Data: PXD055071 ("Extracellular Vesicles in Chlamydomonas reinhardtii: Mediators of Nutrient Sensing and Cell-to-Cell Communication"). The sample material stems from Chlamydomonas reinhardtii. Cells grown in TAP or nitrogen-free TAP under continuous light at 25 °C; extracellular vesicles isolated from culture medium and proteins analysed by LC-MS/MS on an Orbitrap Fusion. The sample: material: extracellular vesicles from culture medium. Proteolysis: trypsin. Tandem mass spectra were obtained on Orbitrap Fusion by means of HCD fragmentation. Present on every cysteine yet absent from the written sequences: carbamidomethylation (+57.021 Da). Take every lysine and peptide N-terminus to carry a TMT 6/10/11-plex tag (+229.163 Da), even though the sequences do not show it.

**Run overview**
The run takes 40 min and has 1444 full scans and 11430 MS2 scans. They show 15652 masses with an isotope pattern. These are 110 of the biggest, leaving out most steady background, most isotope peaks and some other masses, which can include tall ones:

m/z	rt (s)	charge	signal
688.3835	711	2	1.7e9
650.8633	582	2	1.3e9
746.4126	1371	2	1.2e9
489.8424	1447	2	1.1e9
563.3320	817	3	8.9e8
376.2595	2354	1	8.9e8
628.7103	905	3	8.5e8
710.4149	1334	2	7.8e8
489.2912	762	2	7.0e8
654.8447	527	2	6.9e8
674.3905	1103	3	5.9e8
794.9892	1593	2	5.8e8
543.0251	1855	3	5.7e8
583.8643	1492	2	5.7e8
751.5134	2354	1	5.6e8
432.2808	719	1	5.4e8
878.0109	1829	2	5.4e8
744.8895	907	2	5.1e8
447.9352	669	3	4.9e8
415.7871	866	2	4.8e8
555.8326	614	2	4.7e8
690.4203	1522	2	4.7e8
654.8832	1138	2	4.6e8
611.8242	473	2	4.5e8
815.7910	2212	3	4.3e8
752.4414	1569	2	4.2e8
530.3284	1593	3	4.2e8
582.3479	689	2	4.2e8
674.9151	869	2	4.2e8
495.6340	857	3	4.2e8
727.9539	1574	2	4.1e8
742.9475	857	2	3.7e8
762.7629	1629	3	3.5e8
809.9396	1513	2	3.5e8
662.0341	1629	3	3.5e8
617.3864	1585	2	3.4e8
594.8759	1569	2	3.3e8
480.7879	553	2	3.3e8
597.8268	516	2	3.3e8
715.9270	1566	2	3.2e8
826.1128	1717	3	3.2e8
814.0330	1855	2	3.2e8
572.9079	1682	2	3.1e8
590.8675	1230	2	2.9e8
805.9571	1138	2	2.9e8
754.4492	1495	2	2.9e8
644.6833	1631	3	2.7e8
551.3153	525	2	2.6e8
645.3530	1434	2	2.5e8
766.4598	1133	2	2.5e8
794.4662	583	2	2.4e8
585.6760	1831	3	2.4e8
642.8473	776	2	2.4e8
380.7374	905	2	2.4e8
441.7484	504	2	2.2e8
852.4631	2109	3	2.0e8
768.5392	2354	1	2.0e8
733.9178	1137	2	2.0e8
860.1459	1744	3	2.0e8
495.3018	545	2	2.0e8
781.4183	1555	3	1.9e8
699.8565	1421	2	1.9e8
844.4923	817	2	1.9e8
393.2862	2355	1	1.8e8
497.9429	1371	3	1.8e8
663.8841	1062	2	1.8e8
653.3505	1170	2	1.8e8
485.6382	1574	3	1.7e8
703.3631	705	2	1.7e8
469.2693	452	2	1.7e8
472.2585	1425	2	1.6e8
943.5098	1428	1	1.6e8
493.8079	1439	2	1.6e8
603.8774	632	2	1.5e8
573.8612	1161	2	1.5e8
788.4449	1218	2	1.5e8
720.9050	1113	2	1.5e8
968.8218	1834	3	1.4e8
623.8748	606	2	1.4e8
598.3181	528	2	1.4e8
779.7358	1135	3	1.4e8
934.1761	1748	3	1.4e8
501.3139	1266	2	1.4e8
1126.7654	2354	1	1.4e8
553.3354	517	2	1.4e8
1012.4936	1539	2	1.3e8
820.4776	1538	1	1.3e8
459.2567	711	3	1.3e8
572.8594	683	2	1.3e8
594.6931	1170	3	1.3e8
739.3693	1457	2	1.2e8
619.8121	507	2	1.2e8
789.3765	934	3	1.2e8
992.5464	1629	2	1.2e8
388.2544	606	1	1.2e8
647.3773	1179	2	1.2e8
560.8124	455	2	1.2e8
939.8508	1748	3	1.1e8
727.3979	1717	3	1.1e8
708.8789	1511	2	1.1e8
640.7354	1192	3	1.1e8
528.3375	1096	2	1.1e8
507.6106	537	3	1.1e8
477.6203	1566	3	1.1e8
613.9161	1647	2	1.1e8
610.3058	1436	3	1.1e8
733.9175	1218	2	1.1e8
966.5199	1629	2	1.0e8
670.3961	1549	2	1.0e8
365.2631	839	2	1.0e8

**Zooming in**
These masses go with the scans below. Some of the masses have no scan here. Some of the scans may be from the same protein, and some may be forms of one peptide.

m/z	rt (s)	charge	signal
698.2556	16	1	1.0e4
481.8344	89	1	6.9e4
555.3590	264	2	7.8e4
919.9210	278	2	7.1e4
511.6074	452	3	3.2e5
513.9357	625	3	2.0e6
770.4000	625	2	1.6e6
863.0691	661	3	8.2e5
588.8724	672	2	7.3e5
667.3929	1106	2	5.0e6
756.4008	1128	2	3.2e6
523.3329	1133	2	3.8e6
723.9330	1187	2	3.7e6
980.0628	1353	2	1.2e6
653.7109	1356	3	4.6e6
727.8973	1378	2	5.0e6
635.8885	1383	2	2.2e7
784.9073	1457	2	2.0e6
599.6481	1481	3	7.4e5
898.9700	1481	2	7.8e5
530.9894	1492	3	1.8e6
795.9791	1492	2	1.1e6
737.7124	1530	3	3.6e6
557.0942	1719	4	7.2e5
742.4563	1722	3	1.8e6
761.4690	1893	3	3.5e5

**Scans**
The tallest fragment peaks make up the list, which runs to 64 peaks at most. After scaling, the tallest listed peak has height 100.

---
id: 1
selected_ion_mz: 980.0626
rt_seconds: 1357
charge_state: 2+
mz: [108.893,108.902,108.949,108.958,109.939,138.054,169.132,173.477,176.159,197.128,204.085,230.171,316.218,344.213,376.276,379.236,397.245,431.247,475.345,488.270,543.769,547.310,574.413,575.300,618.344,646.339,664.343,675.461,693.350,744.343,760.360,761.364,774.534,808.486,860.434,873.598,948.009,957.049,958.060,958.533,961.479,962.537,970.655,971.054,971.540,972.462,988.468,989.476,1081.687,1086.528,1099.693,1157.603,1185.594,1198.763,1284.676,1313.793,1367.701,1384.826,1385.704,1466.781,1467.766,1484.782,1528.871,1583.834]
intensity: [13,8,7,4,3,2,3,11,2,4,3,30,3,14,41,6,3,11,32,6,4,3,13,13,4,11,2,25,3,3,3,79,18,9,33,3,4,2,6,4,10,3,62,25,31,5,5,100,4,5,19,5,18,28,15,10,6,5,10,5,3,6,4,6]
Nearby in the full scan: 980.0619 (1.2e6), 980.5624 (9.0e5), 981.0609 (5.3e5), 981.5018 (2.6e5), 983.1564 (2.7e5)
Ranking:
* NSGSADVEPVVTVVK	99%
From: Pyruvate kinase (CHLRE_05g234700v5, A0A2K3DST4)
Identified fragments: y1+ (376.28), y2+ (475.35), y3+ (574.41), y4+ (675.46), y5+ (774.53), y6+ (873.60), y7+ (970.66), y8+ (1099.69), y9+ (1198.76), y10+ (1313.79), y11+ (1384.83), y13+ (1528.87), b1+ (344.21), b2+ (431.25), b3+ (488.27), b4+ (575.30), b5+ (646.34), b6+ (761.36), b7+ (860.43), b8+ (989.48), b9+ (1086.53), b10+ (1185.59), b11+ (1284.68), b12+ (1385.70), b13+ (1484.78), y8-H2O+ (1081.69), b6-NH3+ (744.34), b12-H2O+ (1367.70), b13-H2O+ (1466.78), b13-NH3+ (1467.77), a1+ (316.22), a5+ (618.34), a8+ (961.48), a10+ (1157.60), parent-H2O++ (971.05), parent-NH3++ (971.54), int PV-CO (169.13), int PV (197.13), int PVVT (397.25), cleaved tag (230.17)

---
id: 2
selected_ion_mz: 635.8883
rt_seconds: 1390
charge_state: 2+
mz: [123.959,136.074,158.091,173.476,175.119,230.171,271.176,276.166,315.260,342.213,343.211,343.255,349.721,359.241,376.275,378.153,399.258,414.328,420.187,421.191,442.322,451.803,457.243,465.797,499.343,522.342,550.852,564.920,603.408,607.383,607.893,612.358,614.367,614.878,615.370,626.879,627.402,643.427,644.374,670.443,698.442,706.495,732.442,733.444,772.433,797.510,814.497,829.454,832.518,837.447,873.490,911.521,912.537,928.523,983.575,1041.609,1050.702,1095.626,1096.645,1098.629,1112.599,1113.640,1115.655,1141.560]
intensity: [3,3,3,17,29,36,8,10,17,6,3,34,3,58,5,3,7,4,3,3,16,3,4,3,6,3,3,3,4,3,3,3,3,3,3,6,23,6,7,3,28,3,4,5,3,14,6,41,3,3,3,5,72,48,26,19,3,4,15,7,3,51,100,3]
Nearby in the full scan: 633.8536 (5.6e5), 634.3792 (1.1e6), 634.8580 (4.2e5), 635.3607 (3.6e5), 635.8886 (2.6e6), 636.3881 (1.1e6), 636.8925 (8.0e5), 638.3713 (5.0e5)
Ranking:
* LVGQAVDALR	99%
From: EF-hand domain-containing protein (CHLRE_17g718900v5, A0A2K3CQ62)
Identified fragments: y1+ (175.12), y3+ (359.24), y6+ (644.37), y7+ (772.43), y8+ (829.45), y9+ (928.52), b1+ (343.26), b2+ (442.32), b3+ (499.34), b4+ (627.40), b5+ (698.44), b6+ (797.51), b7+ (912.54), b8+ (983.58), y1-NH3+ (158.09), y2-NH3+ (271.18), y3-NH3+ (342.21), y4-NH3+ (457.24), a1+ (315.26), a2+ (414.33), a5+ (670.44), parent-H2O++ (626.88), cleaved tag (230.17)

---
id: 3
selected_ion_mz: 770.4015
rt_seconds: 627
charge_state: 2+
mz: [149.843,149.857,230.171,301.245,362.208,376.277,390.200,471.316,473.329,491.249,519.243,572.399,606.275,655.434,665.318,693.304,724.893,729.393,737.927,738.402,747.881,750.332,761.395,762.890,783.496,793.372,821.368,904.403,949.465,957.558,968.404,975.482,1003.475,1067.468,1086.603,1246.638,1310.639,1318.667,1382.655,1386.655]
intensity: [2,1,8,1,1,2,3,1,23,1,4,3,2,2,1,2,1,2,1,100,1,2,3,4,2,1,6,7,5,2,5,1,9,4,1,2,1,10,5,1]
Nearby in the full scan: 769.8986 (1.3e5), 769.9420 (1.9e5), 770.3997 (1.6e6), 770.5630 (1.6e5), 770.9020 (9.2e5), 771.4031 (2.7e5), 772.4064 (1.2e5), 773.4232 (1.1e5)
Ranking:
* CESSGAM(+15.99)VPK	99%
From: 40S ribosomal protein S26 (CHLRE_16g682300v5, A0A2K3CV04)
Identified fragments: y1+ (376.28), y2+ (473.33), y3+ (572.40), b1+ (390.20), b2+ (519.24), b3+ (606.28), b4+ (693.30), b5+ (750.33), b6+ (821.37), b7+ (968.40), b8+ (1067.47), y4-CH4SO+ (655.43), y6-CH4SO+ (783.50), y8-CH4SO+ (957.56), y9-CH4SO+ (1086.60), b7-CH4SO+ (904.40), b8-CH4SO+ (1003.48), a1+ (362.21), a2+ (491.25), a4+ (665.32), a6+ (793.37), parent-CH4SO++ (738.40), parent-H2O++ (761.40), cleaved tag (230.17)

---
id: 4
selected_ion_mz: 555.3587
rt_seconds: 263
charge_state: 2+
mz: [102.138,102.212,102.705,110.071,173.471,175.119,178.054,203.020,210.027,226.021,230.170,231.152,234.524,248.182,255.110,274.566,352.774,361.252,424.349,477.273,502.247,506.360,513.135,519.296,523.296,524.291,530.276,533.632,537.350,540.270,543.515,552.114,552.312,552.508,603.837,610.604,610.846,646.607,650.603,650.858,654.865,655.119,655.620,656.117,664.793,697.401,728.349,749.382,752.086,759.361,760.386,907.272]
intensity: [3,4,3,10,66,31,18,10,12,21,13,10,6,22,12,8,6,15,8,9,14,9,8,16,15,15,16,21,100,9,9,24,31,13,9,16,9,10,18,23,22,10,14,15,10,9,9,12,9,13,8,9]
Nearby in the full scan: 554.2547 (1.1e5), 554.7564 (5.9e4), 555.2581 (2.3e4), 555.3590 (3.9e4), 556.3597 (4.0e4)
Ranking: not identified

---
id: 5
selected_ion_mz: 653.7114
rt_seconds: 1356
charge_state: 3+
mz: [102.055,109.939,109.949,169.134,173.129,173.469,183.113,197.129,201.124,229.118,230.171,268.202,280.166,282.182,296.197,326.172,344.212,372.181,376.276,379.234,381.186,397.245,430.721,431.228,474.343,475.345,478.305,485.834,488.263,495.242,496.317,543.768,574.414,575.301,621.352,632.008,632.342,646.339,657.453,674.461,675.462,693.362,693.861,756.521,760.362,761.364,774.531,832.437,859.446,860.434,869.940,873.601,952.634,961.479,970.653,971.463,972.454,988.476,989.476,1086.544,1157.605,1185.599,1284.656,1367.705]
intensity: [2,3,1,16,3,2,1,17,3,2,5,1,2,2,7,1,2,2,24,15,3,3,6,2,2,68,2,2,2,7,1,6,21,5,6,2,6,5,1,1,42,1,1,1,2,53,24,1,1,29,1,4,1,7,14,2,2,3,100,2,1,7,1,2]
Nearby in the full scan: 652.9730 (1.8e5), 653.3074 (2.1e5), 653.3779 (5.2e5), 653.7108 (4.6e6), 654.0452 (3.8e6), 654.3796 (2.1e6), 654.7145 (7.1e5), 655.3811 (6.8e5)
Same neutral mass as scan 1, in a different charge state and at about the same time. Shared peaks include scan 1's b11+, y1+, y2+, y3+, y4+, y5+, y6+ and y7+.
Ranking:
* NSGSADVEPVVTVVK	99%
From: Pyruvate kinase (CHLRE_05g234700v5, A0A2K3DST4)
Identified fragments: y1+ (376.28), y2+ (475.35), y3+ (574.41), y4+ (675.46), y5+ (774.53), y6+ (873.60), y7+ (970.65), y7++ (485.83), b1+ (344.21), b3+ (488.26), b4+ (575.30), b5+ (646.34), b6+ (761.36), b7+ (860.43), b8+ (989.48), b10+ (1185.60), b11+ (1284.66), y4-H2O+ (657.45), y5-H2O+ (756.52), y7-H2O+ (952.63), b8-H2O+ (971.46), b8-NH3+ (972.45), b12-H2O+ (1367.71), a7+ (832.44), a8+ (961.48), a10+ (1157.61), int PV-CO (169.13), int VT-CO (173.13), int VT-H2O (183.11), int PV (197.13), int VT (201.12), int VE (229.12), int PVV (296.20), int VEP (326.17), int PVVT (397.25), int PVVTV (496.32), E immonium (102.06), cleaved tag (230.17)

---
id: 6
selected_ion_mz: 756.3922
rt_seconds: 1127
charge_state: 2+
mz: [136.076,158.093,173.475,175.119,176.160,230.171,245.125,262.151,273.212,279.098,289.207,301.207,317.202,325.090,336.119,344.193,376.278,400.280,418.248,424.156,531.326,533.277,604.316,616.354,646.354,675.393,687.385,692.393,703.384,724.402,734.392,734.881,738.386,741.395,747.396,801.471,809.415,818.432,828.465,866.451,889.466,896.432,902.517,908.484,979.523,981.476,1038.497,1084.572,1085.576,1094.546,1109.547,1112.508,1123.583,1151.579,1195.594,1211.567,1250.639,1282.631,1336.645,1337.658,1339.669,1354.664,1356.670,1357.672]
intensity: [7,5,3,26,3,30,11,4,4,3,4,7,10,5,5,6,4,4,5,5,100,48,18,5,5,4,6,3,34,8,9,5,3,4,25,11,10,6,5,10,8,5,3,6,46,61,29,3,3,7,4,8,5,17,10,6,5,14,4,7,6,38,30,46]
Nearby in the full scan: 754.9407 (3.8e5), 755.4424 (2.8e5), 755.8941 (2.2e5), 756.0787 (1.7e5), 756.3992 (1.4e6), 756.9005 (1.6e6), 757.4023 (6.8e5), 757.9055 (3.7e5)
Ranking:
* AVSEAMAYGVER	99%
From: Pyruvate kinase (CHLRE_05g234700v5, A0A2K3DST4)
Identified fragments: y1+ (175.12), y8+ (896.43), y10+ (1112.51), y11+ (1211.57), b1+ (301.21), b2+ (400.28), b4+ (616.35), b5+ (687.39), b6+ (818.43), b7+ (889.47), b9+ (1109.55), b11+ (1337.66), y1-NH3+ (158.09), a1+ (273.21), parent-H2O++ (747.40), Y immonium (136.08), cleaved tag (230.17)
Likely co-fragmented peptide: STDAVYDGLVSR (2+, m/z 756.40): y2+ (262.15), b2+ (418.25), y5+ (531.33), b3+ (533.28), b4+ (604.32), y6+ (646.35), b5+ (703.38), y7+ (809.42), b6+ (866.45), y8+ (908.48), y9+ (979.52), b7+ (981.48), b8+ (1038.50), y10+ (1094.55), b9+ (1151.58), y11+ (1195.59)

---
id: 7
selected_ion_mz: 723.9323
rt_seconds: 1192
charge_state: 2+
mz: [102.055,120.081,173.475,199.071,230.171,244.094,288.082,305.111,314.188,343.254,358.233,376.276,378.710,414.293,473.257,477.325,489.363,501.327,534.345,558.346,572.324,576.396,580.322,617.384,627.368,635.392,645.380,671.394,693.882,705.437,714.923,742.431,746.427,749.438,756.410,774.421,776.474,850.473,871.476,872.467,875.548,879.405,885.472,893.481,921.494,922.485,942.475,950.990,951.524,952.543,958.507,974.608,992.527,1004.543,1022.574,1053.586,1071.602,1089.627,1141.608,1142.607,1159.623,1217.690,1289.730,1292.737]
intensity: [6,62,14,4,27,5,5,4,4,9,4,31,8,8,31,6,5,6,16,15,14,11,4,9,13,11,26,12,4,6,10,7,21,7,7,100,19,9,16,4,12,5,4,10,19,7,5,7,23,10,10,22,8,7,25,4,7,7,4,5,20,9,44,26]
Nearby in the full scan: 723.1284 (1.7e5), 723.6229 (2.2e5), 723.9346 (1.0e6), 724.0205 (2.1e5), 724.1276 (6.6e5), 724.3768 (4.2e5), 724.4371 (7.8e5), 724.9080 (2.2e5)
Ranking:
* GADVVAESIK	99%
From: Mur ligase central domain-containing protein (CHLRE_12g519900v5, A0A2K3D404)
Identified fragments: y1+ (376.28), y2+ (489.36), y3+ (576.40), y4+ (705.44), y5+ (776.47), y6+ (875.55), y7+ (974.61), y8+ (1089.63), b2+ (358.23), b3+ (473.26), b4+ (572.32), b5+ (671.39), b6+ (742.43), b7+ (871.48), b8+ (958.51), b9+ (1071.60), b9-H2O+ (1053.59), parent-H2O++ (714.92), E immonium (102.06), cleaved tag (230.17)

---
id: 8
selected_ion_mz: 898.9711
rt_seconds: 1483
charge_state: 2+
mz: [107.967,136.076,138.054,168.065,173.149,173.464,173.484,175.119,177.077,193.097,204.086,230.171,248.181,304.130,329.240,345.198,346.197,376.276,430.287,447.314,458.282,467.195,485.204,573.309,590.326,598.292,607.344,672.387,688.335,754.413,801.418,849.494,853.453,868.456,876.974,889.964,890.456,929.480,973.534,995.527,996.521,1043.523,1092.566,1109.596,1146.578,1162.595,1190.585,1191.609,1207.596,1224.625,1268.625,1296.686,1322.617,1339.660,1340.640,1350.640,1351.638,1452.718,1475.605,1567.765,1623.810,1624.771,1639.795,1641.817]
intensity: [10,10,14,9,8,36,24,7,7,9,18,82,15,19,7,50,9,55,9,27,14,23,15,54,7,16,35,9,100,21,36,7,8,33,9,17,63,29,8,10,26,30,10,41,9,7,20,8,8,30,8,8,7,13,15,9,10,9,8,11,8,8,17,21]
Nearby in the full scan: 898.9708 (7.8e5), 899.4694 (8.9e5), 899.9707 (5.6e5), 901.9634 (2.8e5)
Ranking:
* DIDDLQNFCAK	99%
From: Pyruvate kinase (CHLRE_05g234700v5, A0A2K3DST4)
Identified fragments: y1+ (376.28), y2+ (447.31), y3+ (607.34), y4+ (754.41), y5+ (868.46), y6+ (996.52), y7+ (1109.60), y8+ (1224.63), y9+ (1339.66), b1+ (345.20), b2+ (458.28), b3+ (573.31), b4+ (688.34), b5+ (801.42), b6+ (929.48), b7+ (1043.52), b8+ (1190.59), y7-NH3+ (1092.57), y8-NH3+ (1207.60), y9-NH3+ (1322.62), a2+ (430.29), a8+ (1162.60), parent-H2O++ (889.96), parent-NH3++ (890.46), cleaved tag (230.17)

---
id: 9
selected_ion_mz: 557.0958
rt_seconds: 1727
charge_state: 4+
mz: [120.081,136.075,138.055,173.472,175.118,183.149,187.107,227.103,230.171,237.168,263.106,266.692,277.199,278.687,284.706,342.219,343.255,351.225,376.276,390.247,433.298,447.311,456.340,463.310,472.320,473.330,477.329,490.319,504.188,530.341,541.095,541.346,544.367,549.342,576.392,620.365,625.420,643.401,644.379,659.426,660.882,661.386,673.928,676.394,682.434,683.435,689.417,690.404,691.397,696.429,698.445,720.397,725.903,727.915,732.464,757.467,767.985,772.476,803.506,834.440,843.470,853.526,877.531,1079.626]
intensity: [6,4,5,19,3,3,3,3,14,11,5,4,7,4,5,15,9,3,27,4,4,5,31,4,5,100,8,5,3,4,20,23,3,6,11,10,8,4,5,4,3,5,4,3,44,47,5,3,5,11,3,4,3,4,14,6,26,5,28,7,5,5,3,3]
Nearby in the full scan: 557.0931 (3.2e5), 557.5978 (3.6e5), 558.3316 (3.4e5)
Ranking:
* LLPEPIKDVAAM(+15.99)PK	99%
From: Pyruvate kinase (CHLRE_05g234700v5, A0A2K3DST4)
Identified fragments: y1+ (376.28), y2+ (473.33), y2++ (237.17), y3+ (620.37), y4+ (691.40), y10++ (772.48), b1+ (343.26), b2+ (456.34), b4+ (682.43), b7++ (625.42), b9++ (732.46), b10++ (767.99), b11++ (803.51), y5-CH4SO+ (698.45), b8-H2O++ (673.93), parent-CH4SO++++ (541.10), int PE (227.10), int KDVA (643.40), int PIKD (683.44), cleaved tag (230.17), parent-CH4SO++++ M+1 (541.35)

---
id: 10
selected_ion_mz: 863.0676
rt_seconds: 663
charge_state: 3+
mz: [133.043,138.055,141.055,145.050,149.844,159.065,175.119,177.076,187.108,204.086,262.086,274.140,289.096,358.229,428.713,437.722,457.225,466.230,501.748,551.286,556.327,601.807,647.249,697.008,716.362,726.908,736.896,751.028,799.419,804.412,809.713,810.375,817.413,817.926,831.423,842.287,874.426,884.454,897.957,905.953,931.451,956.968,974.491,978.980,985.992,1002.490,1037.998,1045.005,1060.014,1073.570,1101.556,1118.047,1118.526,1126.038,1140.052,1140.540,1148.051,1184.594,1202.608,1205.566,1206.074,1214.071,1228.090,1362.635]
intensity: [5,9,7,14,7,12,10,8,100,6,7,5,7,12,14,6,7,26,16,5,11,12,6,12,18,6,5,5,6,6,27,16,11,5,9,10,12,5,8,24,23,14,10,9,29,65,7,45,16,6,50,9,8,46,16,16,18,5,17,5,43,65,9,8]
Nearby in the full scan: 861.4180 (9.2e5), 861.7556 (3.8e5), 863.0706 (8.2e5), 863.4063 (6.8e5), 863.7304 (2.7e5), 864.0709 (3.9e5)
Ranking: no confident match

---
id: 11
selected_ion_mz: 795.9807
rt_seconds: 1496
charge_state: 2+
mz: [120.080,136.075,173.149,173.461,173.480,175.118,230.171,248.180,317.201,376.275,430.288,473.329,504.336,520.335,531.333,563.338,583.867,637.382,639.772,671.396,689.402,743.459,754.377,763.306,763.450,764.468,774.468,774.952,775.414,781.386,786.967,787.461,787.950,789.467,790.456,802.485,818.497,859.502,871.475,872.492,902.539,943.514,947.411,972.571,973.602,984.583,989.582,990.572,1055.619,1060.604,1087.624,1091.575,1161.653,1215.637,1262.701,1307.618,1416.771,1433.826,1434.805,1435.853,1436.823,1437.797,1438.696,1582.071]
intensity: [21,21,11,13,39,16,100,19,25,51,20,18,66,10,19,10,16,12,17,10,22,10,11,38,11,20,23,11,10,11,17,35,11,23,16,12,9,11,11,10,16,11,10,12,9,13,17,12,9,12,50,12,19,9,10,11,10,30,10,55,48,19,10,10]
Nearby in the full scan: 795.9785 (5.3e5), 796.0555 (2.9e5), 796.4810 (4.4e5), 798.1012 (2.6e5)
Ranking:
* SLTASLGLDQK	99%
From: EF-hand domain-containing protein (CHLRE_17g718900v5, A0A2K3CQ62)
Identified fragments: y1+ (376.28), y2+ (504.34), y5+ (789.47), y6+ (902.54), y7+ (989.58), y8+ (1060.60), y9+ (1161.65), b1+ (317.20), b2+ (430.29), b3+ (531.33), b5+ (689.40), b6+ (802.49), b7+ (859.50), b9+ (1087.62), y7-NH3+ (972.57), b5-H2O+ (671.40), parent-H2O++ (786.97), parent-NH3++ (787.46), cleaved tag (230.17)

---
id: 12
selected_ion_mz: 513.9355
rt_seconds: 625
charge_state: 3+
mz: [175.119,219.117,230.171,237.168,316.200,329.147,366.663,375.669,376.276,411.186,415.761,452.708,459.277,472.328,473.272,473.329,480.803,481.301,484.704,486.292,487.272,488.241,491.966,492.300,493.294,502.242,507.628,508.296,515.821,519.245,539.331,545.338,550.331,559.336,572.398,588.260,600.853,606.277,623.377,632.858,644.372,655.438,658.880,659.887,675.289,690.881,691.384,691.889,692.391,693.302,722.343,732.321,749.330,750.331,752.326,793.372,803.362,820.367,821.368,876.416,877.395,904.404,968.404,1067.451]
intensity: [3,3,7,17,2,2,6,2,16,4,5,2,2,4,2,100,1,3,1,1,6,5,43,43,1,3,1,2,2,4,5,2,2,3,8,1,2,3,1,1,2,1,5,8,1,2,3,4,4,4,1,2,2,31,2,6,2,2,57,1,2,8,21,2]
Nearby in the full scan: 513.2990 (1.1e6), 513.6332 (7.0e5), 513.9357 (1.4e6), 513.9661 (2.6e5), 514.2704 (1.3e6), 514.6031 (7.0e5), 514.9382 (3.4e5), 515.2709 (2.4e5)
Same neutral mass as scan 3, at another charge and at about the same time. The peaks in common include scan 3's b3+, b4+, b5+, b6+, b7+, y1+, y2+ and y3+.
Ranking:
* CESSGAM(+15.99)VPK	99%
From: 40S ribosomal protein S26 (CHLRE_16g682300v5, A0A2K3CV04)
Identified fragments: y1+ (376.28), y2+ (473.33), y2++ (237.17), y3+ (572.40), b2+ (519.25), b3+ (606.28), b4+ (693.30), b5+ (750.33), b6+ (821.37), b7+ (968.40), y4-CH4SO+ (655.44), b3-H2O+ (588.26), b5-H2O+ (732.32), b6-H2O+ (803.36), b7-CH4SO+ (904.40), a6+ (793.37), cleaved tag (230.17)

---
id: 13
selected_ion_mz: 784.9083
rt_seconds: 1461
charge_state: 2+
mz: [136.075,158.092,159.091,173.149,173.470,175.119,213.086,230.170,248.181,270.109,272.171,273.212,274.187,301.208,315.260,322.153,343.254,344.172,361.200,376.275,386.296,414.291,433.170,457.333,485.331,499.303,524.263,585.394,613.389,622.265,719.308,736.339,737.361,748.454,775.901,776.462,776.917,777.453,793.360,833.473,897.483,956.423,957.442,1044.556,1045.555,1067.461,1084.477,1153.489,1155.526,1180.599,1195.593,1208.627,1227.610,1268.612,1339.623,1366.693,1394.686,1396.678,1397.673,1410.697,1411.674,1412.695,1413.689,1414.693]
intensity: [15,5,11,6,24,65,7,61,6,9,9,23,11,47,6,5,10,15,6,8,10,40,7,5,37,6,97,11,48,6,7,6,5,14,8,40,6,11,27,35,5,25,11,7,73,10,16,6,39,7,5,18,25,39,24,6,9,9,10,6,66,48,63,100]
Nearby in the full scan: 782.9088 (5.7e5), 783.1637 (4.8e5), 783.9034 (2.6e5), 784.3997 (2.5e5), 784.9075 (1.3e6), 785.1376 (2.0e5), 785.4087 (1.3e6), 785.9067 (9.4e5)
Ranking:
* ALAQYGPDYWR	99%
From: threonine synthase (CHLRE_10g451900v5, A8HZZ1)
Identified fragments: y1+ (175.12), y2+ (361.20), y3+ (524.26), y5+ (736.34), y6+ (793.36), y7+ (956.42), y8+ (1084.48), y9+ (1155.53), y10+ (1268.61), b1+ (301.21), b2+ (414.29), b3+ (485.33), b4+ (613.39), b5+ (776.46), b6+ (833.47), b8+ (1045.56), b9+ (1208.63), b10+ (1394.69), y1-NH3+ (158.09), y2-NH3+ (344.17), y4-NH3+ (622.27), y5-NH3+ (719.31), y8-NH3+ (1067.46), a1+ (273.21), a2+ (386.30), a3+ (457.33), a4+ (585.39), a5+ (748.45), a10+ (1366.69), parent-H2O++ (775.90), int PD (213.09), int GPD (270.11), int YGPD (433.17), Y immonium (136.08), W immonium (159.09), cleaved tag (230.17)

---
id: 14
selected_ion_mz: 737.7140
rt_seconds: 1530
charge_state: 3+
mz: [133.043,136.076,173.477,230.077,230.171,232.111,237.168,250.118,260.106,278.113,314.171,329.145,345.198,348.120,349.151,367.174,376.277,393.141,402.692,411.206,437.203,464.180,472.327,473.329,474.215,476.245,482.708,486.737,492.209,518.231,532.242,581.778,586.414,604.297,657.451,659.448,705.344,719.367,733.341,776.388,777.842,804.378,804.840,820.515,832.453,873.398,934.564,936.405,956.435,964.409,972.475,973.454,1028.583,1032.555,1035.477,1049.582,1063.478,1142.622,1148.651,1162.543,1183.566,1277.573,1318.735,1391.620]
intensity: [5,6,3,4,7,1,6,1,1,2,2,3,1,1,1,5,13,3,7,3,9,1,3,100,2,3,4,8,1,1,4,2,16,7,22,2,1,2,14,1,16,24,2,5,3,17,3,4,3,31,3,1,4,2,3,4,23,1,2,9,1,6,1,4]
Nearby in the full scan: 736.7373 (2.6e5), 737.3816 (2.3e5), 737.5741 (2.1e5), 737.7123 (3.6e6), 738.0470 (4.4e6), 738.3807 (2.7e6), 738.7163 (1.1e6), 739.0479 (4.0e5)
Ranking:
* DMQEACVVDNYALPK	99%
From: 40S ribosomal protein S26 (CHLRE_16g682300v5, A0A2K3CV04)
Identified fragments: y1+ (376.28), y2+ (473.33), y2++ (237.17), y3+ (586.41), y4+ (657.45), y5+ (820.52), y6+ (934.56), y7+ (1049.58), y8+ (1148.65), b1+ (345.20), b3+ (604.30), b4+ (733.34), b5+ (804.38), b6+ (964.41), b7+ (1063.48), b8+ (1162.54), b9+ (1277.57), b10+ (1391.62), y7-NH3+ (1032.56), a4+ (705.34), a5+ (776.39), a7+ (1035.48), int DN (230.08), int MQ-CO (232.11), int NY-CO (250.12), int MQ (260.11), int NY (278.11), int VVD (314.17), int QEA (329.15), int NYA (349.15), int DNY (393.14), int DNYA (464.18), int VDNY (492.21), C(cam) immonium (133.04), Y immonium (136.08), cleaved tag (230.17)

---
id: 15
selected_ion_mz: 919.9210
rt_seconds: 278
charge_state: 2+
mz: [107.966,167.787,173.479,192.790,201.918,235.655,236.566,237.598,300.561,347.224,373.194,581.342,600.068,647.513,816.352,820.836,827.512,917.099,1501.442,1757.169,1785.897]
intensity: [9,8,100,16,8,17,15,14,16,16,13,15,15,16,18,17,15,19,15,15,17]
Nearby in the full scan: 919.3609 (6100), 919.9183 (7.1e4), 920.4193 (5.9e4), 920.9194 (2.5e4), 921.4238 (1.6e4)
Ranking: not identified

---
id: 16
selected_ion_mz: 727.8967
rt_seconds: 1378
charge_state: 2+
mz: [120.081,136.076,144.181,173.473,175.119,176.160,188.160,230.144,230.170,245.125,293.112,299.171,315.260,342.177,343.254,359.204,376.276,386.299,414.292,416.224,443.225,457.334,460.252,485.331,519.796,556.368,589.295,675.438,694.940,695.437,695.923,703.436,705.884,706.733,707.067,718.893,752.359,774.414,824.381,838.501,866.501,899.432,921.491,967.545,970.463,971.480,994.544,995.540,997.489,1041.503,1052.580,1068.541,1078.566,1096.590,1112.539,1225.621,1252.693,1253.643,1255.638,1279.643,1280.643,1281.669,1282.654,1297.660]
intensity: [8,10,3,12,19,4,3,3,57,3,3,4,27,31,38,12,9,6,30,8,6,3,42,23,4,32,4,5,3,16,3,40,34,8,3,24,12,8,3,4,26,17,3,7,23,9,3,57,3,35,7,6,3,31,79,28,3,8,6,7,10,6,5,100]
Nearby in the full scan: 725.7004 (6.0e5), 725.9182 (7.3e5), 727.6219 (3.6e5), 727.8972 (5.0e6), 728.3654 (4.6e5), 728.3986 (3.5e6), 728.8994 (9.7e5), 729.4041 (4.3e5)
Ranking:
* LAAAFYETPSR	99%
From: Mur ligase central domain-containing protein (CHLRE_12g519900v5, A0A2K3D404)
Identified fragments: y1+ (175.12), y3+ (359.20), y4+ (460.25), y5+ (589.30), y6+ (752.36), y7+ (899.43), y8+ (970.46), y9+ (1041.50), y10+ (1112.54), b1+ (343.25), b2+ (414.29), b3+ (485.33), b4+ (556.37), b5+ (703.44), b6+ (866.50), b7+ (995.54), b8+ (1096.59), y2-NH3+ (245.13), y3-NH3+ (342.18), y4-NH3+ (443.23), a1+ (315.26), a2+ (386.30), a3+ (457.33), a5+ (675.44), a6+ (838.50), a7+ (967.55), parent-H2O++ (718.89), int YE (293.11), F immonium (120.08), Y immonium (136.08), cleaved tag (230.17)

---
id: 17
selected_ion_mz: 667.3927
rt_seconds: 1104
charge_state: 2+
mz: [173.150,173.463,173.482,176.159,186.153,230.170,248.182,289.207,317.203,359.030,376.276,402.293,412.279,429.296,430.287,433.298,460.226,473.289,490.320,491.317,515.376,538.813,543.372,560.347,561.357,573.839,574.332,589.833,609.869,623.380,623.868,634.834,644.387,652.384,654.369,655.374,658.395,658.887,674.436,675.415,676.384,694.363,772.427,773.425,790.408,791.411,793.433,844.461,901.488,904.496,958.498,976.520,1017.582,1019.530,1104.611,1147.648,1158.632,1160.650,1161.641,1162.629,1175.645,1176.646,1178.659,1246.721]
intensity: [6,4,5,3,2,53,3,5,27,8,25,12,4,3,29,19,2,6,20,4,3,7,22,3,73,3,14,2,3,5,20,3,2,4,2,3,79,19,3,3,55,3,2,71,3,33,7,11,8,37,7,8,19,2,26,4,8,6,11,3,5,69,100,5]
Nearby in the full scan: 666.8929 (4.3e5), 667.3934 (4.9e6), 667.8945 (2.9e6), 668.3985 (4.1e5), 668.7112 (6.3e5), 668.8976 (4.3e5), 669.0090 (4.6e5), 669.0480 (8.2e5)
Ranking:
* SILDDAGGK	99%
From: Pyruvate kinase (CHLRE_05g234700v5, A0A2K3DST4)
Identified fragments: y1+ (376.28), y2+ (433.30), y3+ (490.32), y4+ (561.36), y5+ (676.38), y6+ (791.41), y7+ (904.50), y8+ (1017.58), b1+ (317.20), b2+ (430.29), b3+ (543.37), b4+ (658.40), b5+ (773.43), b6+ (844.46), b7+ (901.49), b8+ (958.50), y3-NH3+ (473.29), b2-H2O+ (412.28), a1+ (289.21), a2+ (402.29), a3+ (515.38), cleaved tag (230.17)

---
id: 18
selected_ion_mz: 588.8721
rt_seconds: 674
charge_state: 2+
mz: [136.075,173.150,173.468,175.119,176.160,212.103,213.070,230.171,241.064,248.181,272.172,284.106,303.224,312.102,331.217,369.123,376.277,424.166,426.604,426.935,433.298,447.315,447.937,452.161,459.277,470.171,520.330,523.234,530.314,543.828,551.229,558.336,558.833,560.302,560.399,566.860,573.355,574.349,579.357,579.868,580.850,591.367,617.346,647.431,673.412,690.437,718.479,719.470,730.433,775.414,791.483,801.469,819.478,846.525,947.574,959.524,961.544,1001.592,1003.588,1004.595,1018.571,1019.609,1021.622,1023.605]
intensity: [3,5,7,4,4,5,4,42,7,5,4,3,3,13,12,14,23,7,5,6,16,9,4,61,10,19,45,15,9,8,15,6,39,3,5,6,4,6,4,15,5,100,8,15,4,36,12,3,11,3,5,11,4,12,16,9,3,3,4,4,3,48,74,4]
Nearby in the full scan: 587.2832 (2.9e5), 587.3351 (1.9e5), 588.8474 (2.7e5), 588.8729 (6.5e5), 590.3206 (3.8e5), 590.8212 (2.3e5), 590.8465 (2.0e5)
Ranking:
* TQASLAK	99%
From: Pyruvate kinase (CHLRE_05g234700v5, A0A2K3DST4)
Identified fragments: y1+ (376.28), y2+ (447.32), y3+ (560.40), y4+ (647.43), y6+ (846.53), b1+ (331.22), b2+ (459.28), b3+ (530.31), b4+ (617.35), b5+ (730.43), b6+ (801.47), a1+ (303.22), parent-H2O++ (579.87), cleaved tag (230.17)

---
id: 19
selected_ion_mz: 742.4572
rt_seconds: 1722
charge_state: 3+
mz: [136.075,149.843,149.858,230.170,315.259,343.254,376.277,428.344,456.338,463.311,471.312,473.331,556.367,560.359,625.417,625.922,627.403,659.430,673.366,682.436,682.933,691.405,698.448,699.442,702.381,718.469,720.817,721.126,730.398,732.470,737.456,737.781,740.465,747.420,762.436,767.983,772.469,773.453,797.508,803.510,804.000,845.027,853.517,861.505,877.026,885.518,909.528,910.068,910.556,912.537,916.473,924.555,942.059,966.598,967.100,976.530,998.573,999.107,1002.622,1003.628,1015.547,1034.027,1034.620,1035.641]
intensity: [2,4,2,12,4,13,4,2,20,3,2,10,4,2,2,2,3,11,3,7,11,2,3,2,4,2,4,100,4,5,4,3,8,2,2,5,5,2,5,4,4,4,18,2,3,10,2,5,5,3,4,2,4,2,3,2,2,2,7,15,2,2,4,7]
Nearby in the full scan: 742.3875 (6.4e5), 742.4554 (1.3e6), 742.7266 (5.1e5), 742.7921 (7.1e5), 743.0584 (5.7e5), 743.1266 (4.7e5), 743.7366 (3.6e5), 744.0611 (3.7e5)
The same neutral mass as scan 9, in a different charge state and at about the same time. The peaks in common include that scan's b7++, b9++, b10++, b11++, y1+, y2+, y4+ and y10++.
Ranking:
* LLPEPIKDVAAM(+15.99)PK	99%
From: Pyruvate kinase (CHLRE_05g234700v5, A0A2K3DST4)
Identified fragments: y1+ (376.28), y2+ (473.33), y4+ (691.41), y5+ (762.44), y6+ (861.51), y7+ (976.53), y10++ (772.47), y12++ (885.52), y13++ (942.06), b1+ (343.25), b2+ (456.34), b4+ (682.44), b7++ (625.42), b8++ (682.93), b9++ (732.47), b10++ (767.98), b11++ (803.51), b12++ (877.03), y3-CH4SO+ (556.37), y4-CH4SO+ (627.40), y6-CH4SO+ (797.51), y7-CH4SO+ (912.54), y10-CH4SO++ (740.47), y12-CH4SO++ (853.52), a1+ (315.26), a2+ (428.34), parent-CH4SO+++ (721.13), int PEPIKD (909.53), cleaved tag (230.17), b7++ M+1 (625.92)

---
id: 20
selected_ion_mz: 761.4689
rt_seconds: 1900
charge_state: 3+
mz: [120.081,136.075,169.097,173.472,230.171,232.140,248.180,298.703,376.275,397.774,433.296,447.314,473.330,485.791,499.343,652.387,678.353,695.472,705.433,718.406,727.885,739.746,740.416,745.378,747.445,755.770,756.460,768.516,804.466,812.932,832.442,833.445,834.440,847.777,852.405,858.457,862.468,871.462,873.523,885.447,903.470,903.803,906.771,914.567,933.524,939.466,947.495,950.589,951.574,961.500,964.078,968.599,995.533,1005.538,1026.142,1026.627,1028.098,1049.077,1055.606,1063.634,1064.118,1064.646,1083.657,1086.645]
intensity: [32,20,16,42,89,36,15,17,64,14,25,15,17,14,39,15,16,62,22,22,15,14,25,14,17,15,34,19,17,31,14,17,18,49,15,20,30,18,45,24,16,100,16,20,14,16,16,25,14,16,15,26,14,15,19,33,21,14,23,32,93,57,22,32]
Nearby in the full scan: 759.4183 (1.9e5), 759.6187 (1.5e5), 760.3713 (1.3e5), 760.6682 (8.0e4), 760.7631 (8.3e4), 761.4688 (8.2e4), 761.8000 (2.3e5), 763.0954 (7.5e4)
Ranking: unidentified

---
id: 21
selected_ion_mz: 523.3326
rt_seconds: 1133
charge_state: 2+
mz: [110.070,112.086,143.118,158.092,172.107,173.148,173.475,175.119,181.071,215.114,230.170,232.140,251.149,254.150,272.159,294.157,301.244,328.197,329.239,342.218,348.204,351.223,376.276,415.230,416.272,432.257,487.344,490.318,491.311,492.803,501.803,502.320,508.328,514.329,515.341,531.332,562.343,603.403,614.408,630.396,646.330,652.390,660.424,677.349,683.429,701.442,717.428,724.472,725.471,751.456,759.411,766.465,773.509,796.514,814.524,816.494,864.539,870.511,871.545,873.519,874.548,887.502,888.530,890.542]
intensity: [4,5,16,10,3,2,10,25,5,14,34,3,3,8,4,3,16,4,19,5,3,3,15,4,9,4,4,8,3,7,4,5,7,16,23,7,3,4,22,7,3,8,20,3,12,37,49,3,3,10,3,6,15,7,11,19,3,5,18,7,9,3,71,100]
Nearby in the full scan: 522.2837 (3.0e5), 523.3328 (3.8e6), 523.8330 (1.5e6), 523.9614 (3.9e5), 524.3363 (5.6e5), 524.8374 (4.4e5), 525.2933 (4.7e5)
Ranking: none found

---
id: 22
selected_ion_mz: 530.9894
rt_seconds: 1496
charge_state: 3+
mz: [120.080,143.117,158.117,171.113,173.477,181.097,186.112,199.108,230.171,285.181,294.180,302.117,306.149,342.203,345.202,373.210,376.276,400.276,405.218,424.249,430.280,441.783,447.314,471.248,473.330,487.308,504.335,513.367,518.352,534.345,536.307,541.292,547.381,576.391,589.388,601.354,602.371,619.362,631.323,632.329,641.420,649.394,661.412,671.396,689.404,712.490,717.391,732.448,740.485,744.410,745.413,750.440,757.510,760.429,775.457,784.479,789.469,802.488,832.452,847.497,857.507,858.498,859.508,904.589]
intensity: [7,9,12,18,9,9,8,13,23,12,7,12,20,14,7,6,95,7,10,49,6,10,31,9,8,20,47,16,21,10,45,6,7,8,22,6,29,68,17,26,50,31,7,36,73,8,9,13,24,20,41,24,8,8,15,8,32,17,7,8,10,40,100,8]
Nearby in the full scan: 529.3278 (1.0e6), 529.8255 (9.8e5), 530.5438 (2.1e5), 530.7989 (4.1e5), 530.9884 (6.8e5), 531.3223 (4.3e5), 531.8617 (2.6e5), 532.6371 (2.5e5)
The same neutral mass as scan 11, in a different charge state and at about the same time. The peaks in common include scan 11's b5+, b6+, b7+, y1+, y2+ and y5+.
Ranking:
* SLTASLGLDQK	99%
From: EF-hand domain-containing protein (CHLRE_17g718900v5, A0A2K3CQ62)
Identified fragments: y1+ (376.28), y2+ (504.34), y3+ (619.36), y4+ (732.45), y5+ (789.47), b4+ (602.37), b5+ (689.40), b6+ (802.49), b7+ (859.51), y2-NH3+ (487.31), y3-H2O+ (601.35), b5-H2O+ (671.40), b6-H2O+ (784.48), a5+ (661.41), int LG-CO (143.12), int LG (171.11), int LTAS (373.21), cleaved tag (230.17)

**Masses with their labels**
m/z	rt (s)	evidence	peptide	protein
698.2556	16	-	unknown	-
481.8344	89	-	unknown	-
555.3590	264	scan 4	unknown	-
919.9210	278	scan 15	unknown	-
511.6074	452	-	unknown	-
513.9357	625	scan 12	CESSGAM(+15.99)VPK	40S ribosomal protein S26 (A0A2K3CV04)
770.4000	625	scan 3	CESSGAM(+15.99)VPK	40S ribosomal protein S26 (A0A2K3CV04)
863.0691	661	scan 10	unknown	-
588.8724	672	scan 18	TQASLAK	Pyruvate kinase (A0A2K3DST4)
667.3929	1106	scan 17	SILDDAGGK	Pyruvate kinase (A0A2K3DST4)
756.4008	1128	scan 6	AVSEAMAYGVER	Pyruvate kinase (A0A2K3DST4)
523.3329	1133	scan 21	unknown	-
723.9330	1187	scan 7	GADVVAESIK	Mur ligase central domain-containing protein (A0A2K3D404)
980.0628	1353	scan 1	NSGSADVEPVVTVVK	Pyruvate kinase (A0A2K3DST4)
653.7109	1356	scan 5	NSGSADVEPVVTVVK	Pyruvate kinase (A0A2K3DST4)
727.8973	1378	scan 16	LAAAFYETPSR	Mur ligase central domain-containing protein (A0A2K3D404)
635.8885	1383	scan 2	LVGQAVDALR	EF-hand domain-containing protein (A0A2K3CQ62)
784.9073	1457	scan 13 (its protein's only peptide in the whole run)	ALAQYGPDYWR	threonine synthase (A8HZZ1) (rests on one peptide)
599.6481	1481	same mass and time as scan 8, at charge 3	DIDDLQNFCAK	Pyruvate kinase (A0A2K3DST4)
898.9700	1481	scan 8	DIDDLQNFCAK	Pyruvate kinase (A0A2K3DST4)
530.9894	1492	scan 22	SLTASLGLDQK	EF-hand domain-containing protein (A0A2K3CQ62)
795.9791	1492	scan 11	SLTASLGLDQK	EF-hand domain-containing protein (A0A2K3CQ62)
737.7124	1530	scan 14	DMQEACVVDNYALPK	40S ribosomal protein S26 (A0A2K3CV04)
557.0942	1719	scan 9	LLPEPIKDVAAM(+15.99)PK	Pyruvate kinase (A0A2K3DST4)
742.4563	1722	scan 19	LLPEPIKDVAAM(+15.99)PK	Pyruvate kinase (A0A2K3DST4)
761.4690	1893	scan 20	unknown	-

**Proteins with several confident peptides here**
- Scans 1, 5, 6, 8, 9, 17, 18 and 19: 6 peptides of Pyruvate kinase (CHLRE_05g234700v5, A0A2K3DST4). These scans cover residues 85-91, 653-667, 912-922, 1480-1488 and 1698-1723 of its 2306 residues.
- Scans 2, 11 and 22: 2 peptides of EF-hand domain-containing protein (CHLRE_17g718900v5, A0A2K3CQ62). These scans cover residues 58-68 and 113-122 of its 1155 residues.
- Scans 3, 12 and 14: 2 peptides of 40S ribosomal protein S26 (CHLRE_16g682300v5, A0A2K3CV04). These scans cover residues 23-32 and 52-66 of its 112 residues.
- Scans 7 and 16: 2 peptides of Mur ligase central domain-containing protein (CHLRE_12g519900v5, A0A2K3D404). These scans cover residues 279-289 and 496-505 of its 803 residues.